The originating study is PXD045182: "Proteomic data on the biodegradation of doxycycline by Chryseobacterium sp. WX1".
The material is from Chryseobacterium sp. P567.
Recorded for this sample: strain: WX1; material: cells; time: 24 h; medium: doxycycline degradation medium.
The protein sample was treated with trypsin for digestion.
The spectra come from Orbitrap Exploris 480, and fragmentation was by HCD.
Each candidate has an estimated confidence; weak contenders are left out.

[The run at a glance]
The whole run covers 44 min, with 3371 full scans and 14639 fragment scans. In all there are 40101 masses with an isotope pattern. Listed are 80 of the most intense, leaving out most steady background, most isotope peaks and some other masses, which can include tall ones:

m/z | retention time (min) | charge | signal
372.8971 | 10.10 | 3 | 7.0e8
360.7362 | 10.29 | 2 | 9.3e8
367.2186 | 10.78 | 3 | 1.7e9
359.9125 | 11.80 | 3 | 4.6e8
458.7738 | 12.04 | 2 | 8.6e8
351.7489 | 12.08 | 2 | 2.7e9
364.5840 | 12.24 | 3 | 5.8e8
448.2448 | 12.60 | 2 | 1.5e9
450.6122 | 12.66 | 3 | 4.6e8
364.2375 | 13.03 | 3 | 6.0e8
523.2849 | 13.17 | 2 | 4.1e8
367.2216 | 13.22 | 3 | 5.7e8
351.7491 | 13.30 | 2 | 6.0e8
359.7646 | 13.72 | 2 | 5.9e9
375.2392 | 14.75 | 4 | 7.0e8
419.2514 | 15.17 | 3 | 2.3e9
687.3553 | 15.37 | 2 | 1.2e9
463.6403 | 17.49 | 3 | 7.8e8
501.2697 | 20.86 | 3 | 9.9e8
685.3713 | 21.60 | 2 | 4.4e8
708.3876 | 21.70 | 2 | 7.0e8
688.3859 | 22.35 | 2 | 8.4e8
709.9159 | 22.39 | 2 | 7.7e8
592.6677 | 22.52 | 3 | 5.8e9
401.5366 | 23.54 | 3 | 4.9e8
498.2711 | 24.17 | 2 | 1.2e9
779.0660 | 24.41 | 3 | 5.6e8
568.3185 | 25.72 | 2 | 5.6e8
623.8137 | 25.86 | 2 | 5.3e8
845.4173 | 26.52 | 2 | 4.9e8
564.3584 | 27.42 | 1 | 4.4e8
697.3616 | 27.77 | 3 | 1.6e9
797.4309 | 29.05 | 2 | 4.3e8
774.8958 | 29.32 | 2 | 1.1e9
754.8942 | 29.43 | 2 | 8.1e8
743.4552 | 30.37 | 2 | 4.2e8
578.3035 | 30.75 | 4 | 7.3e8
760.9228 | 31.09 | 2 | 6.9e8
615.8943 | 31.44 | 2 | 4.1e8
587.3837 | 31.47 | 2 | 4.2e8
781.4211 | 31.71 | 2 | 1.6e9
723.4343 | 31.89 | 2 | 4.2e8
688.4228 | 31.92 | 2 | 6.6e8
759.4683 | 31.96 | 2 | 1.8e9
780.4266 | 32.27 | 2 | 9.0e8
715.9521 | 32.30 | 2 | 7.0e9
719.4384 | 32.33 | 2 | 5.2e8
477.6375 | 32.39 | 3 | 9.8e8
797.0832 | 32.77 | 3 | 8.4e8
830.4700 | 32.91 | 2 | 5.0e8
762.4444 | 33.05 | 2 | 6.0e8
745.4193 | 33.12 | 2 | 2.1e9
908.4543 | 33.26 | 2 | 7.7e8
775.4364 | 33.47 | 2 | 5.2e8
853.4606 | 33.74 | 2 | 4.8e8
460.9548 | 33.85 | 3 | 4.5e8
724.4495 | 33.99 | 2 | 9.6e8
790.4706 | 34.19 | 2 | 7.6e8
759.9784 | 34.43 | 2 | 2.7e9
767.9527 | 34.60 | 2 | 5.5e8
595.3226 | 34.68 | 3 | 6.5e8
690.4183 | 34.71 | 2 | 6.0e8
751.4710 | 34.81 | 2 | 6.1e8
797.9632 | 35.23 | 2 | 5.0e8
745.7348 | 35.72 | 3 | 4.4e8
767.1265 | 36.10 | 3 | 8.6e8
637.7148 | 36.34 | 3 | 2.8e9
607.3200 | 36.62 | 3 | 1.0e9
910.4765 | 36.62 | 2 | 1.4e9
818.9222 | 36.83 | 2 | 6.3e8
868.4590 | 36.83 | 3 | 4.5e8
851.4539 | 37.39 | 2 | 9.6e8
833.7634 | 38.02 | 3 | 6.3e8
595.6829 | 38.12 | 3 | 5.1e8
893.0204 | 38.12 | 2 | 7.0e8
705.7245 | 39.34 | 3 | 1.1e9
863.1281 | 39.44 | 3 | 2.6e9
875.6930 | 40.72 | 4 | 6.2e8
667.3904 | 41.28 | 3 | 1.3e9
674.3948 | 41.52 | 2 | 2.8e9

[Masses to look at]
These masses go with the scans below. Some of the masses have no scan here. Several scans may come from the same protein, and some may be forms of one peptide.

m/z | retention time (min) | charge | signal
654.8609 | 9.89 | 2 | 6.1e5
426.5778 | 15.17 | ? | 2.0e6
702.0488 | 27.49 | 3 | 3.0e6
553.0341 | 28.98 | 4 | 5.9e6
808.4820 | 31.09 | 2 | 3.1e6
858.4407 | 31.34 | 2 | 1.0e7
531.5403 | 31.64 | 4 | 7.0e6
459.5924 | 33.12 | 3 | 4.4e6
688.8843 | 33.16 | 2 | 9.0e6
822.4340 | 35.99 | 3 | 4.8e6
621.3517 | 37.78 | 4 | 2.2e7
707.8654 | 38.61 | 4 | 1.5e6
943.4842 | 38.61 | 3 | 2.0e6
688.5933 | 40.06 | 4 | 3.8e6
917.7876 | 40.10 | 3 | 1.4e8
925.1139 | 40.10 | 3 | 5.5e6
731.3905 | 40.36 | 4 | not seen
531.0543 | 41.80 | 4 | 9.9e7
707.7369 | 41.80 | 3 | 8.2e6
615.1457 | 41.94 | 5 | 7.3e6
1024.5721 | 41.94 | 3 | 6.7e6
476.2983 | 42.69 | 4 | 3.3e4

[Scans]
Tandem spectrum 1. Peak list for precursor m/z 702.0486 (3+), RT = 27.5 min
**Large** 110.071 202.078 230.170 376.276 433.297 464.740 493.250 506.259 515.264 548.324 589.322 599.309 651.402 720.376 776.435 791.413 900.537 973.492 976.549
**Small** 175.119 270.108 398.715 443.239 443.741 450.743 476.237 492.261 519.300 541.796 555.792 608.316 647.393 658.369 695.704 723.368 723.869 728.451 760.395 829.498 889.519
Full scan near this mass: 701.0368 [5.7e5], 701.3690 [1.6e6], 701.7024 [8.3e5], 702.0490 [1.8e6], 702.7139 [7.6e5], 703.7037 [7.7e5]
Matched peaks:
| m/z | ion |
|---|---|
| 376.276 | y1 |
| 433.297 | y2 |
| 548.324 | y3 |
| 647.393 | y4 |
| 776.435 | y5 |
| 889.519 | y6 |
| 976.549 | y7 |
| 720.376 | b4 |
| 791.413 | b5 |
| 464.740 | b6++ |
| 515.264 | b7++ |
| 608.316 | b9++ |
| 506.259 | b7-H2O++ |
| 555.792 | b8-H2O++ |
| 599.309 | b9-H2O++ |
| 110.071 | immonium H |
| 230.170 | tag ion |
Possible identities:
#1 (+229.16)-YTPEAHTVSIEVDGK(+229.16) (99%)

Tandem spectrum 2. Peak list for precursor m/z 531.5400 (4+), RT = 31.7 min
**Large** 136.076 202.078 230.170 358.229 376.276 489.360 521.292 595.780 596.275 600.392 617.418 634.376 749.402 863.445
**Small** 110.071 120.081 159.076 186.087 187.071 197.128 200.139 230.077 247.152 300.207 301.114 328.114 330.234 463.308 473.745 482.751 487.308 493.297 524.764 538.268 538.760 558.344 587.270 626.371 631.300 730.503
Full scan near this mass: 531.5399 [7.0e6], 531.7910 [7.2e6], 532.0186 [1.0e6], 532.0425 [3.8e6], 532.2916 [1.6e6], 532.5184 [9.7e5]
Matched peaks:
| m/z | ion |
|---|---|
| 376.276 | y1 |
| 489.360 | y2 |
| 617.418 | y3 |
| 730.503 | y4 |
| 358.229 | b1 |
| 521.292 | b2 |
| 634.376 | b3 |
| 749.402 | b4 |
| 863.445 | b5 |
| 600.392 | y3-NH3 |
| 330.234 | a1 |
| 493.297 | a2 |
| 159.076 | int. DA-CO |
| 186.087 | int. AN |
| 187.071 | int. DA |
| 230.077 | int. DN |
| 301.114 | int. DAN |
| 136.076 | immonium Y |
| 230.170 | tag ion |
Possible identities:
#1 (+229.16)-QYLDNTEDANLQLK(+229.16) (99%)

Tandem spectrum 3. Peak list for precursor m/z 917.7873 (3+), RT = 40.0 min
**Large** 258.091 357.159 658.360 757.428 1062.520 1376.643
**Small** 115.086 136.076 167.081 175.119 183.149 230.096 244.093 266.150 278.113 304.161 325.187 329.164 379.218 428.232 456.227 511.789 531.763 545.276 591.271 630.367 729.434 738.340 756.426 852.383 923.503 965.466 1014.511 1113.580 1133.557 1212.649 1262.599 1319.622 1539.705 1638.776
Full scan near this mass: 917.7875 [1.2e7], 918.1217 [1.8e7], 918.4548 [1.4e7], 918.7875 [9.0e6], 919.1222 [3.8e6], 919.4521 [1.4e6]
Matched peaks:
| m/z | ion |
|---|---|
| 175.119 | y1 |
| 304.161 | y2 |
| 591.271 | y5 |
| 738.340 | y6 |
| 852.383 | y7 |
| 965.466 | y8 |
| 1062.520 | y9 |
| 531.763 | y9++ |
| 1133.557 | y10 |
| 1262.599 | y11 |
| 1319.622 | y12 |
| 1376.643 | y13 |
| 1539.705 | y14 |
| 1638.776 | y15 |
| 545.276 | b3 |
| 658.360 | b4 |
| 757.428 | b5 |
| 1014.511 | b7 |
| 1113.580 | b8 |
| 1212.649 | b9 |
| 630.367 | a4 |
| 729.434 | a5 |
| 230.096 | int. PC(+57.02)-CO |
| 244.093 | int. GGE |
| 258.091 | int. PC(+57.02) |
| 278.113 | int. YGG |
| 325.187 | int. PLN |
| 357.159 | int. VPC(+57.02) |
| 456.227 | int. VPC(+57.02)V |
| 136.076 | immonium Y |
Possible identities:
#1 (+229.16)-DAELVPC(+57.02)VVYGGEAPLNFSAEER (99%)

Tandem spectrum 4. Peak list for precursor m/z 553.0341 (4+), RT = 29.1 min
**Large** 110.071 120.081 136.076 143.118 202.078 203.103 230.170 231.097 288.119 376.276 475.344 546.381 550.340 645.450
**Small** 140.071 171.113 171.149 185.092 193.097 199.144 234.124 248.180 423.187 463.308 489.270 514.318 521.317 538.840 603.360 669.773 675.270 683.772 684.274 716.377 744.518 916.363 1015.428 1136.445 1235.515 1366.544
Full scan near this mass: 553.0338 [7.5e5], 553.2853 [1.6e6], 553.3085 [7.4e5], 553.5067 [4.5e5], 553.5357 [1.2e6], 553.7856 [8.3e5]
Matched peaks:
| m/z | ion |
|---|---|
| 376.276 | y1 |
| 475.344 | y2 |
| 546.381 | y3 |
| 645.450 | y4 |
| 744.518 | y5 |
| 231.097 | b2 |
| 288.119 | b3 |
| 1366.544 | b12 |
| 683.772 | b12++ |
| 203.103 | a2 |
| 143.118 | int. AV-CO |
| 171.113 | int. AV |
| 171.149 | int. VV-CO |
| 199.144 | int. VV |
| 110.071 | immonium H |
| 120.081 | immonium F |
| 136.076 | immonium Y |
| 230.170 | tag ion |
| 684.274 | b12++ isotope |
Possible identities:
#1 TEGYSFM(+15.99)HPDNAVVVAVK(+229.16) (85%)

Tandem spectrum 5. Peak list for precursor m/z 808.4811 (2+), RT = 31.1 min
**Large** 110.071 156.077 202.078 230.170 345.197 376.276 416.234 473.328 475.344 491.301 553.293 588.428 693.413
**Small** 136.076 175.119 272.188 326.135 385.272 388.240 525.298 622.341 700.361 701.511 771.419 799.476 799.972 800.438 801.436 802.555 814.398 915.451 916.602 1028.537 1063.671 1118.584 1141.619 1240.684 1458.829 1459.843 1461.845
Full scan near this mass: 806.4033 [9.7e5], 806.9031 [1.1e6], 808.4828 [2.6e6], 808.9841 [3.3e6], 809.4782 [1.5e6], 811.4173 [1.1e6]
Matched peaks:
| m/z | ion |
|---|---|
| 376.276 | y1 |
| 475.344 | y2 |
| 588.428 | y3 |
| 701.511 | y4 |
| 802.555 | y5 |
| 916.602 | y6 |
| 1063.671 | y7 |
| 345.197 | b1 |
| 416.234 | b2 |
| 553.293 | b3 |
| 700.361 | b4 |
| 814.398 | b5 |
| 915.451 | b6 |
| 1028.537 | b7 |
| 1141.619 | b8 |
| 1240.684 | b9 |
| 388.240 | a2 |
| 525.298 | a3 |
| 799.476 | precursor-H2O++ |
| 799.972 | precursor-NH3++ |
| 110.071 | immonium H |
| 230.170 | tag ion |
Possible identities:
#1 (+229.16)-DAHFNTILVK(+229.16) (99%)

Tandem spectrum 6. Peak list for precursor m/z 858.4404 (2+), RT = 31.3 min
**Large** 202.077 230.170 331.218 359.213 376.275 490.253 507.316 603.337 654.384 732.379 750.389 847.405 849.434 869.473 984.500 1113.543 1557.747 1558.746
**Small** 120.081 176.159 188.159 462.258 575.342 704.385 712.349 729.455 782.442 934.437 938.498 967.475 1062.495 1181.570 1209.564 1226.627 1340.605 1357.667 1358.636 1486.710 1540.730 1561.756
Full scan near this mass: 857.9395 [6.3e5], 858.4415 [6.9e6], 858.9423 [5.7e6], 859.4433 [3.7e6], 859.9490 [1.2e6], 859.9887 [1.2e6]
Matched peaks:
| m/z | ion |
|---|---|
| 376.275 | y1 |
| 507.316 | y2 |
| 654.384 | y3 |
| 782.442 | y4 |
| 869.473 | y5 |
| 984.500 | y6 |
| 1113.543 | y7 |
| 1226.627 | y8 |
| 1357.667 | y9 |
| 359.213 | b1 |
| 490.253 | b2 |
| 603.337 | b3 |
| 732.379 | b4 |
| 847.405 | b5 |
| 934.437 | b6 |
| 1062.495 | b7 |
| 1209.564 | b8 |
| 1340.605 | b9 |
| 967.475 | y6-NH3 |
| 331.218 | a1 |
| 462.258 | a2 |
| 575.342 | a3 |
| 704.385 | a4 |
| 1181.570 | a8 |
| 849.434 | precursor-H2O++ |
| 120.081 | immonium F |
| 230.170 | tag ion |
Possible identities:
#1 (+229.16)-EMIEN(+0.98)SQFMK(+229.16) (99%)

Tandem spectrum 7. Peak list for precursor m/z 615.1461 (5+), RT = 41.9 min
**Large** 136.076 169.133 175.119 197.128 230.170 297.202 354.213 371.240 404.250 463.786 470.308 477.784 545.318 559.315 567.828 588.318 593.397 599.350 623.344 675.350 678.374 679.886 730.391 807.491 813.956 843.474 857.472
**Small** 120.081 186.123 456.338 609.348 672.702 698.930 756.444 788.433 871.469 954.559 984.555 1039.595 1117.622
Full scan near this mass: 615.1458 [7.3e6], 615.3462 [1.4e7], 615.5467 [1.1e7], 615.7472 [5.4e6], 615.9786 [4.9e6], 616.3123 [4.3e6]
Matched peaks:
| m/z | ion |
|---|---|
| 175.119 | y1 |
| 371.240 | y3 |
| 186.123 | y3++ |
| 470.308 | y4 |
| 599.350 | y5 |
| 730.391 | y6 |
| 843.474 | y7 |
| 1039.595 | y9 |
| 698.930 | y10++ |
| 756.444 | y11++ |
| 813.956 | y12++ |
| 857.472 | y13++ |
| 456.338 | b2 |
| 593.397 | b3 |
| 297.202 | b3++ |
| 807.491 | b5 |
| 404.250 | b5++ |
| 954.559 | b6 |
| 477.784 | b6++ |
| 1117.622 | b7 |
| 559.315 | b7++ |
| 623.344 | b8++ |
| 679.886 | b9++ |
| 678.374 | b13+++ |
| 354.213 | y3-NH3 |
| 169.133 | int. PV-CO |
| 197.128 | int. PV |
| 588.318 | int. DDK(+229.16) |
| 675.350 | int. SDDK(+229.16) |
| 120.081 | immonium F |
| 136.076 | immonium Y |
| 230.170 | tag ion |
Possible identities:
#1 (+229.16)-ILHVDFYQLSDDK(+229.16)PVIMEVPVR (99%)

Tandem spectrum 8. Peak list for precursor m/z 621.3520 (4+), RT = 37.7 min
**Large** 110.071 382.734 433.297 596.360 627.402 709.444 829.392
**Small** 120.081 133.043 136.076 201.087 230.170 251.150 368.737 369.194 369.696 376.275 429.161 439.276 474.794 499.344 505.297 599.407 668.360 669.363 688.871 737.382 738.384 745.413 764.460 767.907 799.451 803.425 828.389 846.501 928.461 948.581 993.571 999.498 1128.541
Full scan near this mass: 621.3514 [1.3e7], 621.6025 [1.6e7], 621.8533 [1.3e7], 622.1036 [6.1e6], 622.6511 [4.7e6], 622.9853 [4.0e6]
Matched peaks: nothing assigned
Possible identities: unidentified

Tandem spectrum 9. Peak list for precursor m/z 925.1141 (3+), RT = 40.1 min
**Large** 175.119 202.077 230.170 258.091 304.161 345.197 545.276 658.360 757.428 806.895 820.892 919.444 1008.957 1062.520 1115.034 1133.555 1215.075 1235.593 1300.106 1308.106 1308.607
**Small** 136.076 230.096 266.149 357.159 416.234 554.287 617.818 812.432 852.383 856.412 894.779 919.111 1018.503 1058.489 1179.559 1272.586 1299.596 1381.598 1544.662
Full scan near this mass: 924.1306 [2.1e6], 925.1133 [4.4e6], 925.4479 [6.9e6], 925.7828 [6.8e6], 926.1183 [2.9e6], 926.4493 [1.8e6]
Matched peaks:
| m/z | ion |
|---|---|
| 175.119 | y1 |
| 304.161 | y2 |
| 852.383 | y7 |
| 1062.520 | y9 |
| 1133.555 | y10 |
| 1008.957 | y18++ |
| 1058.489 | y19++ |
| 1115.034 | y20++ |
| 1179.559 | y21++ |
| 1215.075 | y22++ |
| 345.197 | b1 |
| 416.234 | b2 |
| 545.276 | b3 |
| 658.360 | b4 |
| 757.428 | b5 |
| 1381.598 | y13-NH3 |
| 1544.662 | y14-NH3 |
| 919.111 | precursor-H2O+++ |
| 919.444 | precursor-NH3+++ |
| 230.096 | int. PC(+57.02)-CO |
| 258.091 | int. PC(+57.02) |
| 357.159 | int. VPC(+57.02) |
| 136.076 | immonium Y |
| 230.170 | tag ion |
Possible identities:
#1 (+229.16)-DAELVPC(+57.02)VVYGGEAPLNFSAEER + a sodium ion in place of a proton (+21.982 Da) (site open) (40%)

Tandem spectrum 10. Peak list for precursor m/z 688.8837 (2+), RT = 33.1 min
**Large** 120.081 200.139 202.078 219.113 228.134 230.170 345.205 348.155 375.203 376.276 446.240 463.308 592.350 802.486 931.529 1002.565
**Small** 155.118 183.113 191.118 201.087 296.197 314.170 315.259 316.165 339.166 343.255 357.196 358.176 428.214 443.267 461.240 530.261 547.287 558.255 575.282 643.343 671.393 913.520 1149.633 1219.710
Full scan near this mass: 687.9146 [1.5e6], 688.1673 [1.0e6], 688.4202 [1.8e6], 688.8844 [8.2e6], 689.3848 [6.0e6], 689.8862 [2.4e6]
Matched peaks:
| m/z | ion |
|---|---|
| 376.276 | y1 |
| 463.308 | y2 |
| 592.350 | y3 |
| 802.486 | y5 |
| 931.529 | y6 |
| 1002.565 | y7 |
| 1149.633 | y8 |
| 228.134 | b2 |
| 375.203 | b3 |
| 446.240 | b4 |
| 575.282 | b5 |
| 671.393 | y4-H2O |
| 913.520 | y6-H2O |
| 357.196 | b3-H2O |
| 358.176 | b3-NH3 |
| 558.255 | b5-NH3 |
| 200.139 | a2 |
| 547.287 | a5 |
| 191.118 | int. FA-CO |
| 201.087 | int. AE |
| 219.113 | int. FA |
| 314.170 | int. AEL |
| 348.155 | int. FAE |
| 461.240 | int. LFAE |
| 120.081 | immonium F |
| 230.170 | tag ion |
Possible identities:
#1 NLFAELPESK(+229.16) (99%)

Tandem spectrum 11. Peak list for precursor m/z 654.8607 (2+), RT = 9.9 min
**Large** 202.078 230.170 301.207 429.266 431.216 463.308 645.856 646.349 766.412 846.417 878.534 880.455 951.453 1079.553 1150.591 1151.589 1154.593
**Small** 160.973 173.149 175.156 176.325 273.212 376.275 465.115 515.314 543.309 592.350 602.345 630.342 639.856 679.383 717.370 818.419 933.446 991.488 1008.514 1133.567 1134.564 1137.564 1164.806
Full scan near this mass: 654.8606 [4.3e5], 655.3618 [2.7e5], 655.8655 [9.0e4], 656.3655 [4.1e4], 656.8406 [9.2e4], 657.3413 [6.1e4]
Matched peaks:
| m/z | ion |
|---|---|
| 376.275 | y1 |
| 463.308 | y2 |
| 592.350 | y3 |
| 679.383 | y4 |
| 766.412 | y5 |
| 880.455 | y6 |
| 1008.514 | y7 |
| 301.207 | b1 |
| 429.266 | b2 |
| 543.309 | b3 |
| 630.342 | b4 |
| 717.370 | b5 |
| 846.417 | b6 |
| 933.446 | b7 |
| 991.488 | y7-NH3 |
| 273.212 | a1 |
| 515.314 | a3 |
| 602.345 | a4 |
| 818.419 | a6 |
| 645.856 | precursor-H2O++ |
| 646.349 | precursor-NH3++ |
| 230.170 | tag ion |
Possible identities:
#1 (+229.16)-AQNSSESK(+229.16) (99%)

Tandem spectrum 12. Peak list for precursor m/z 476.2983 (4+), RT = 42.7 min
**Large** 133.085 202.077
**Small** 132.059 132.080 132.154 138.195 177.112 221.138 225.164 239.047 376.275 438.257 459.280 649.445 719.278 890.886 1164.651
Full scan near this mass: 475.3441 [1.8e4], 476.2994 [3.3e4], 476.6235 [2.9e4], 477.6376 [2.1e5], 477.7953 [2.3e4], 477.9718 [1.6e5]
Matched peaks: nothing assigned
Possible identities: no confident match

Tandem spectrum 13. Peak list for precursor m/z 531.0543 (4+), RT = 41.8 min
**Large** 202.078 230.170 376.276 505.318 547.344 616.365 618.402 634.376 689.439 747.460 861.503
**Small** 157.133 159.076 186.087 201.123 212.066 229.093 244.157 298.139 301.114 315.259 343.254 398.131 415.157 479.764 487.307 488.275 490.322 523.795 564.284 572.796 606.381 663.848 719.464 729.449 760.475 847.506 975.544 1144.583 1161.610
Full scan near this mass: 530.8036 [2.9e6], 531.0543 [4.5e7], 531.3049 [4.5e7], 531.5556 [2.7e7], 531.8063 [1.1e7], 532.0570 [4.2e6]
Matched peaks:
| m/z | ion |
|---|---|
| 376.276 | y1 |
| 505.318 | y2 |
| 618.402 | y3 |
| 689.439 | y4 |
| 760.475 | y5 |
| 847.506 | y6 |
| 343.254 | b1 |
| 490.322 | b2 |
| 547.344 | b3 |
| 634.376 | b4 |
| 747.460 | b5 |
| 861.503 | b6 |
| 975.544 | b7 |
| 1161.610 | b9 |
| 487.307 | y2-H2O |
| 244.157 | y2-H2O++ |
| 616.365 | b4-H2O |
| 729.449 | b5-H2O |
| 1144.583 | b9-NH3 |
| 315.259 | a1 |
| 606.381 | a4 |
| 719.464 | a5 |
| 159.076 | int. SA |
| 186.087 | int. NA |
| 201.123 | int. SI |
| 229.093 | int. NN |
| 301.114 | int. NAD |
| 415.157 | int. NNAD |
| 230.170 | tag ion |
Possible identities:
#1 (+229.16)-LFGSINNADLSAALEK(+229.16) (99%)

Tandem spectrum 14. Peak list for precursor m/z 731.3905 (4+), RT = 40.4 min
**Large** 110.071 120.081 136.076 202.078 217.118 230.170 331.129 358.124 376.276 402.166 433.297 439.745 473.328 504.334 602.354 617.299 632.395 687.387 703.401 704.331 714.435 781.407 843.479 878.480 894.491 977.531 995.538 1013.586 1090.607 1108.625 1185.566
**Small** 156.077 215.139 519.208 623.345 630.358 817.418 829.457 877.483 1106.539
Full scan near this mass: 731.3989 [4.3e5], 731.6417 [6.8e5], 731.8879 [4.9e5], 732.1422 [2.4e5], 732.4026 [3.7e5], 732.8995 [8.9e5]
Matched peaks:
| m/z | ion |
|---|---|
| 617.299 | y6 |
| 704.331 | y7 |
| 817.418 | y8 |
| 1106.539 | y11 |
| 687.387 | b4 |
| 843.479 | b6 |
| 1013.586 | b8 |
| 136.076 | immonium Y |
| 230.170 | tag ion |
Possible identities:
#1 (+229.16)-TLQDVGLGYITLGQQSTTLSGGEAQR (90%)

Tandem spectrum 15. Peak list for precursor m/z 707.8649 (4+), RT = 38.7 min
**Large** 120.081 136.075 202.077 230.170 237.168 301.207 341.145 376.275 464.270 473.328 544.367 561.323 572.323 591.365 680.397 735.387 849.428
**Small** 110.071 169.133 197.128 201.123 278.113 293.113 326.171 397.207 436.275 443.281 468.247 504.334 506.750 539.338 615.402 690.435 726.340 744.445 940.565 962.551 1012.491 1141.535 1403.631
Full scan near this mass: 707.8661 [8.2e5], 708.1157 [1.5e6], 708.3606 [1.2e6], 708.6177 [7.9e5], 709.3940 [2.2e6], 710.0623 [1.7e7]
Matched peaks:
| m/z | ion |
|---|---|
| 376.275 | y1 |
| 473.328 | y2 |
| 237.168 | y2++ |
| 544.367 | y3 |
| 615.402 | y4 |
| 744.445 | y5 |
| 940.565 | y7 |
| 443.281 | b2 |
| 572.323 | b3 |
| 735.387 | b4 |
| 849.428 | b5 |
| 1012.491 | b6 |
| 1141.535 | b7 |
| 1403.631 | b9 |
| 169.133 | int. PV-CO |
| 197.128 | int. PV |
| 278.113 | int. YN |
| 293.113 | int. EY |
| 326.171 | int. PVE |
| 397.207 | int. APVE |
| 468.247 | int. PVEAA |
| 120.081 | immonium F |
| 136.075 | immonium Y |
| 230.170 | tag ion |
Possible identities:
#1 (+229.16)-NVEYNYEFDIVSDAPVEAAPK(+229.16) (99%)

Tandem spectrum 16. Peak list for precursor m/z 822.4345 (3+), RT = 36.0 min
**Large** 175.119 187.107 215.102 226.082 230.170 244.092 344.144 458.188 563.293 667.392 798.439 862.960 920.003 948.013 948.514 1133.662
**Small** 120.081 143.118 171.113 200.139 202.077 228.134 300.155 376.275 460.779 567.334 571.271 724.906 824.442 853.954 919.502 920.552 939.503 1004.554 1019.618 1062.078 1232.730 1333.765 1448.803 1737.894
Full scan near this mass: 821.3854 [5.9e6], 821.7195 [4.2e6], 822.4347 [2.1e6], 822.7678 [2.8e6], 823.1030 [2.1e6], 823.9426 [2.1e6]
Matched peaks:
| m/z | ion |
|---|---|
| 175.119 | y1 |
| 563.293 | y5 |
| 920.552 | y6 |
| 460.779 | y6++ |
| 1019.618 | y7 |
| 1133.662 | y8 |
| 567.334 | y8++ |
| 1232.730 | y9 |
| 1333.765 | y10 |
| 667.392 | y10++ |
| 1448.803 | y11 |
| 724.906 | y11++ |
| 798.439 | y12++ |
| 862.960 | y13++ |
| 919.502 | y14++ |
| 948.013 | y15++ |
| 1004.554 | y16++ |
| 215.102 | b2 |
| 344.144 | b3 |
| 458.188 | b4 |
| 571.271 | b5 |
| 853.954 | y13-H2O++ |
| 939.503 | y15-NH3++ |
| 187.107 | a2 |
| 143.118 | int. LG-CO |
| 171.113 | int. LG |
| 200.139 | int. NL-CO |
| 226.082 | int. EN-H2O |
| 228.134 | int. NL |
| 244.092 | int. EN |
| 300.155 | int. GLE |
| 120.081 | immonium F |
| 230.170 | tag ion |
| 920.003 | y14++ isotope |
| 948.514 | y15++ isotope |
Possible identities:
#1 DVENLGLEFDTVNVK(+229.16)PGYAR (99%)

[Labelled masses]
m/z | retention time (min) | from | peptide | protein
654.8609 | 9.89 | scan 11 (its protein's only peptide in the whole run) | (+229.16)-AQNSSESK(+229.16) | Arc family DNA binding domain-containing protein (A0A411DTL9) (rests on one peptide)
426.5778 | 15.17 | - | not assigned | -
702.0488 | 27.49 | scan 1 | (+229.16)-YTPEAHTVSIEVDGK(+229.16) | rplY
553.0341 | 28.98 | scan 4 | TEGYSFM(+15.99)HPDNAVVVAVK(+229.16) | rplY
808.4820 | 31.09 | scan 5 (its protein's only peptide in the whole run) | (+229.16)-DAHFNTILVK(+229.16) | Uncharacterized protein (A0A411DIZ5) (rests on one peptide)
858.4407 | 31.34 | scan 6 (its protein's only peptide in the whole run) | (+229.16)-EMIEN(+0.98)SQFMK(+229.16) | efp (rests on one peptide)
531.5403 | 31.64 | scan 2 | (+229.16)-QYLDNTEDANLQLK(+229.16) | TonB-dependent receptor (A0A411DNY0)
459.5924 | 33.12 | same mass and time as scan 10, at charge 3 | NLFAELPESK(+229.16) | UvrABC system protein A (A0A0N0IVN5)
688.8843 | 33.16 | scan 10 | NLFAELPESK(+229.16) | UvrABC system protein A (A0A0N0IVN5)
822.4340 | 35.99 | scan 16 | DVENLGLEFDTVNVK(+229.16)PGYAR | rplI
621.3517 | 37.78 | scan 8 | not assigned | -
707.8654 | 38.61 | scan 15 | (+229.16)-NVEYNYEFDIVSDAPVEAAPK(+229.16) | rplI
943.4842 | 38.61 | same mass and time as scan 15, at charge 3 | (+229.16)-NVEYNYEFDIVSDAPVEAAPK(+229.16) | rplI
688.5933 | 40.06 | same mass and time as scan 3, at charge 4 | (+229.16)-DAELVPC(+57.02)VVYGGEAPLNFSAEER | rplY
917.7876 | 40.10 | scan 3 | (+229.16)-DAELVPC(+57.02)VVYGGEAPLNFSAEER | rplY
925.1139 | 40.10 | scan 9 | (+229.16)-DAELVPC(+57.02)VVYGGEAPLNFSAEER and a sodium ion in place of a proton (+21.982 Da), position not fixed by the fragments (only a guess) | rplY, if the peptide is right
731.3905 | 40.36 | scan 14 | (+229.16)-TLQDVGLGYITLGQQSTTLSGGEAQR | UvrABC system protein A (A0A0N0IVN5)
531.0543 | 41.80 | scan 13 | (+229.16)-LFGSINNADLSAALEK(+229.16) | rplI
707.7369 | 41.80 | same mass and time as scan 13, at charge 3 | (+229.16)-LFGSINNADLSAALEK(+229.16) | rplI
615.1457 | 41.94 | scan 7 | (+229.16)-ILHVDFYQLSDDK(+229.16)PVIMEVPVR | rplY
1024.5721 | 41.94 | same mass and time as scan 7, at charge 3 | (+229.16)-ILHVDFYQLSDDK(+229.16)PVIMEVPVR | rplY
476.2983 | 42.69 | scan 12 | not assigned | -

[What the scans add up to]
- Scans 1, 3, 4 and 7: 4 peptides of Large ribosomal subunit protein bL25 (rplY, A0A411DRM7, Chryseobacterium indologenes). These scans cover residues 24-46, 53-67, 85-106 and 160-177 of its 215 residues. Scan 9 may belong here too.
- Scans 10 and 14: 2 peptides of UvrABC system protein A (AOB46_12885, A0A0N0IVN5, Chryseobacterium indologenes). These scans cover residues 715-724 and 814-839 of its 942 residues.
- Scans 13, 15 and 16: 3 peptides of Large ribosomal subunit protein bL9 (rplI, A0A411DL22, Chryseobacterium indologenes). These scans cover residues 8-27, 89-104 and 136-156 of its 165 residues.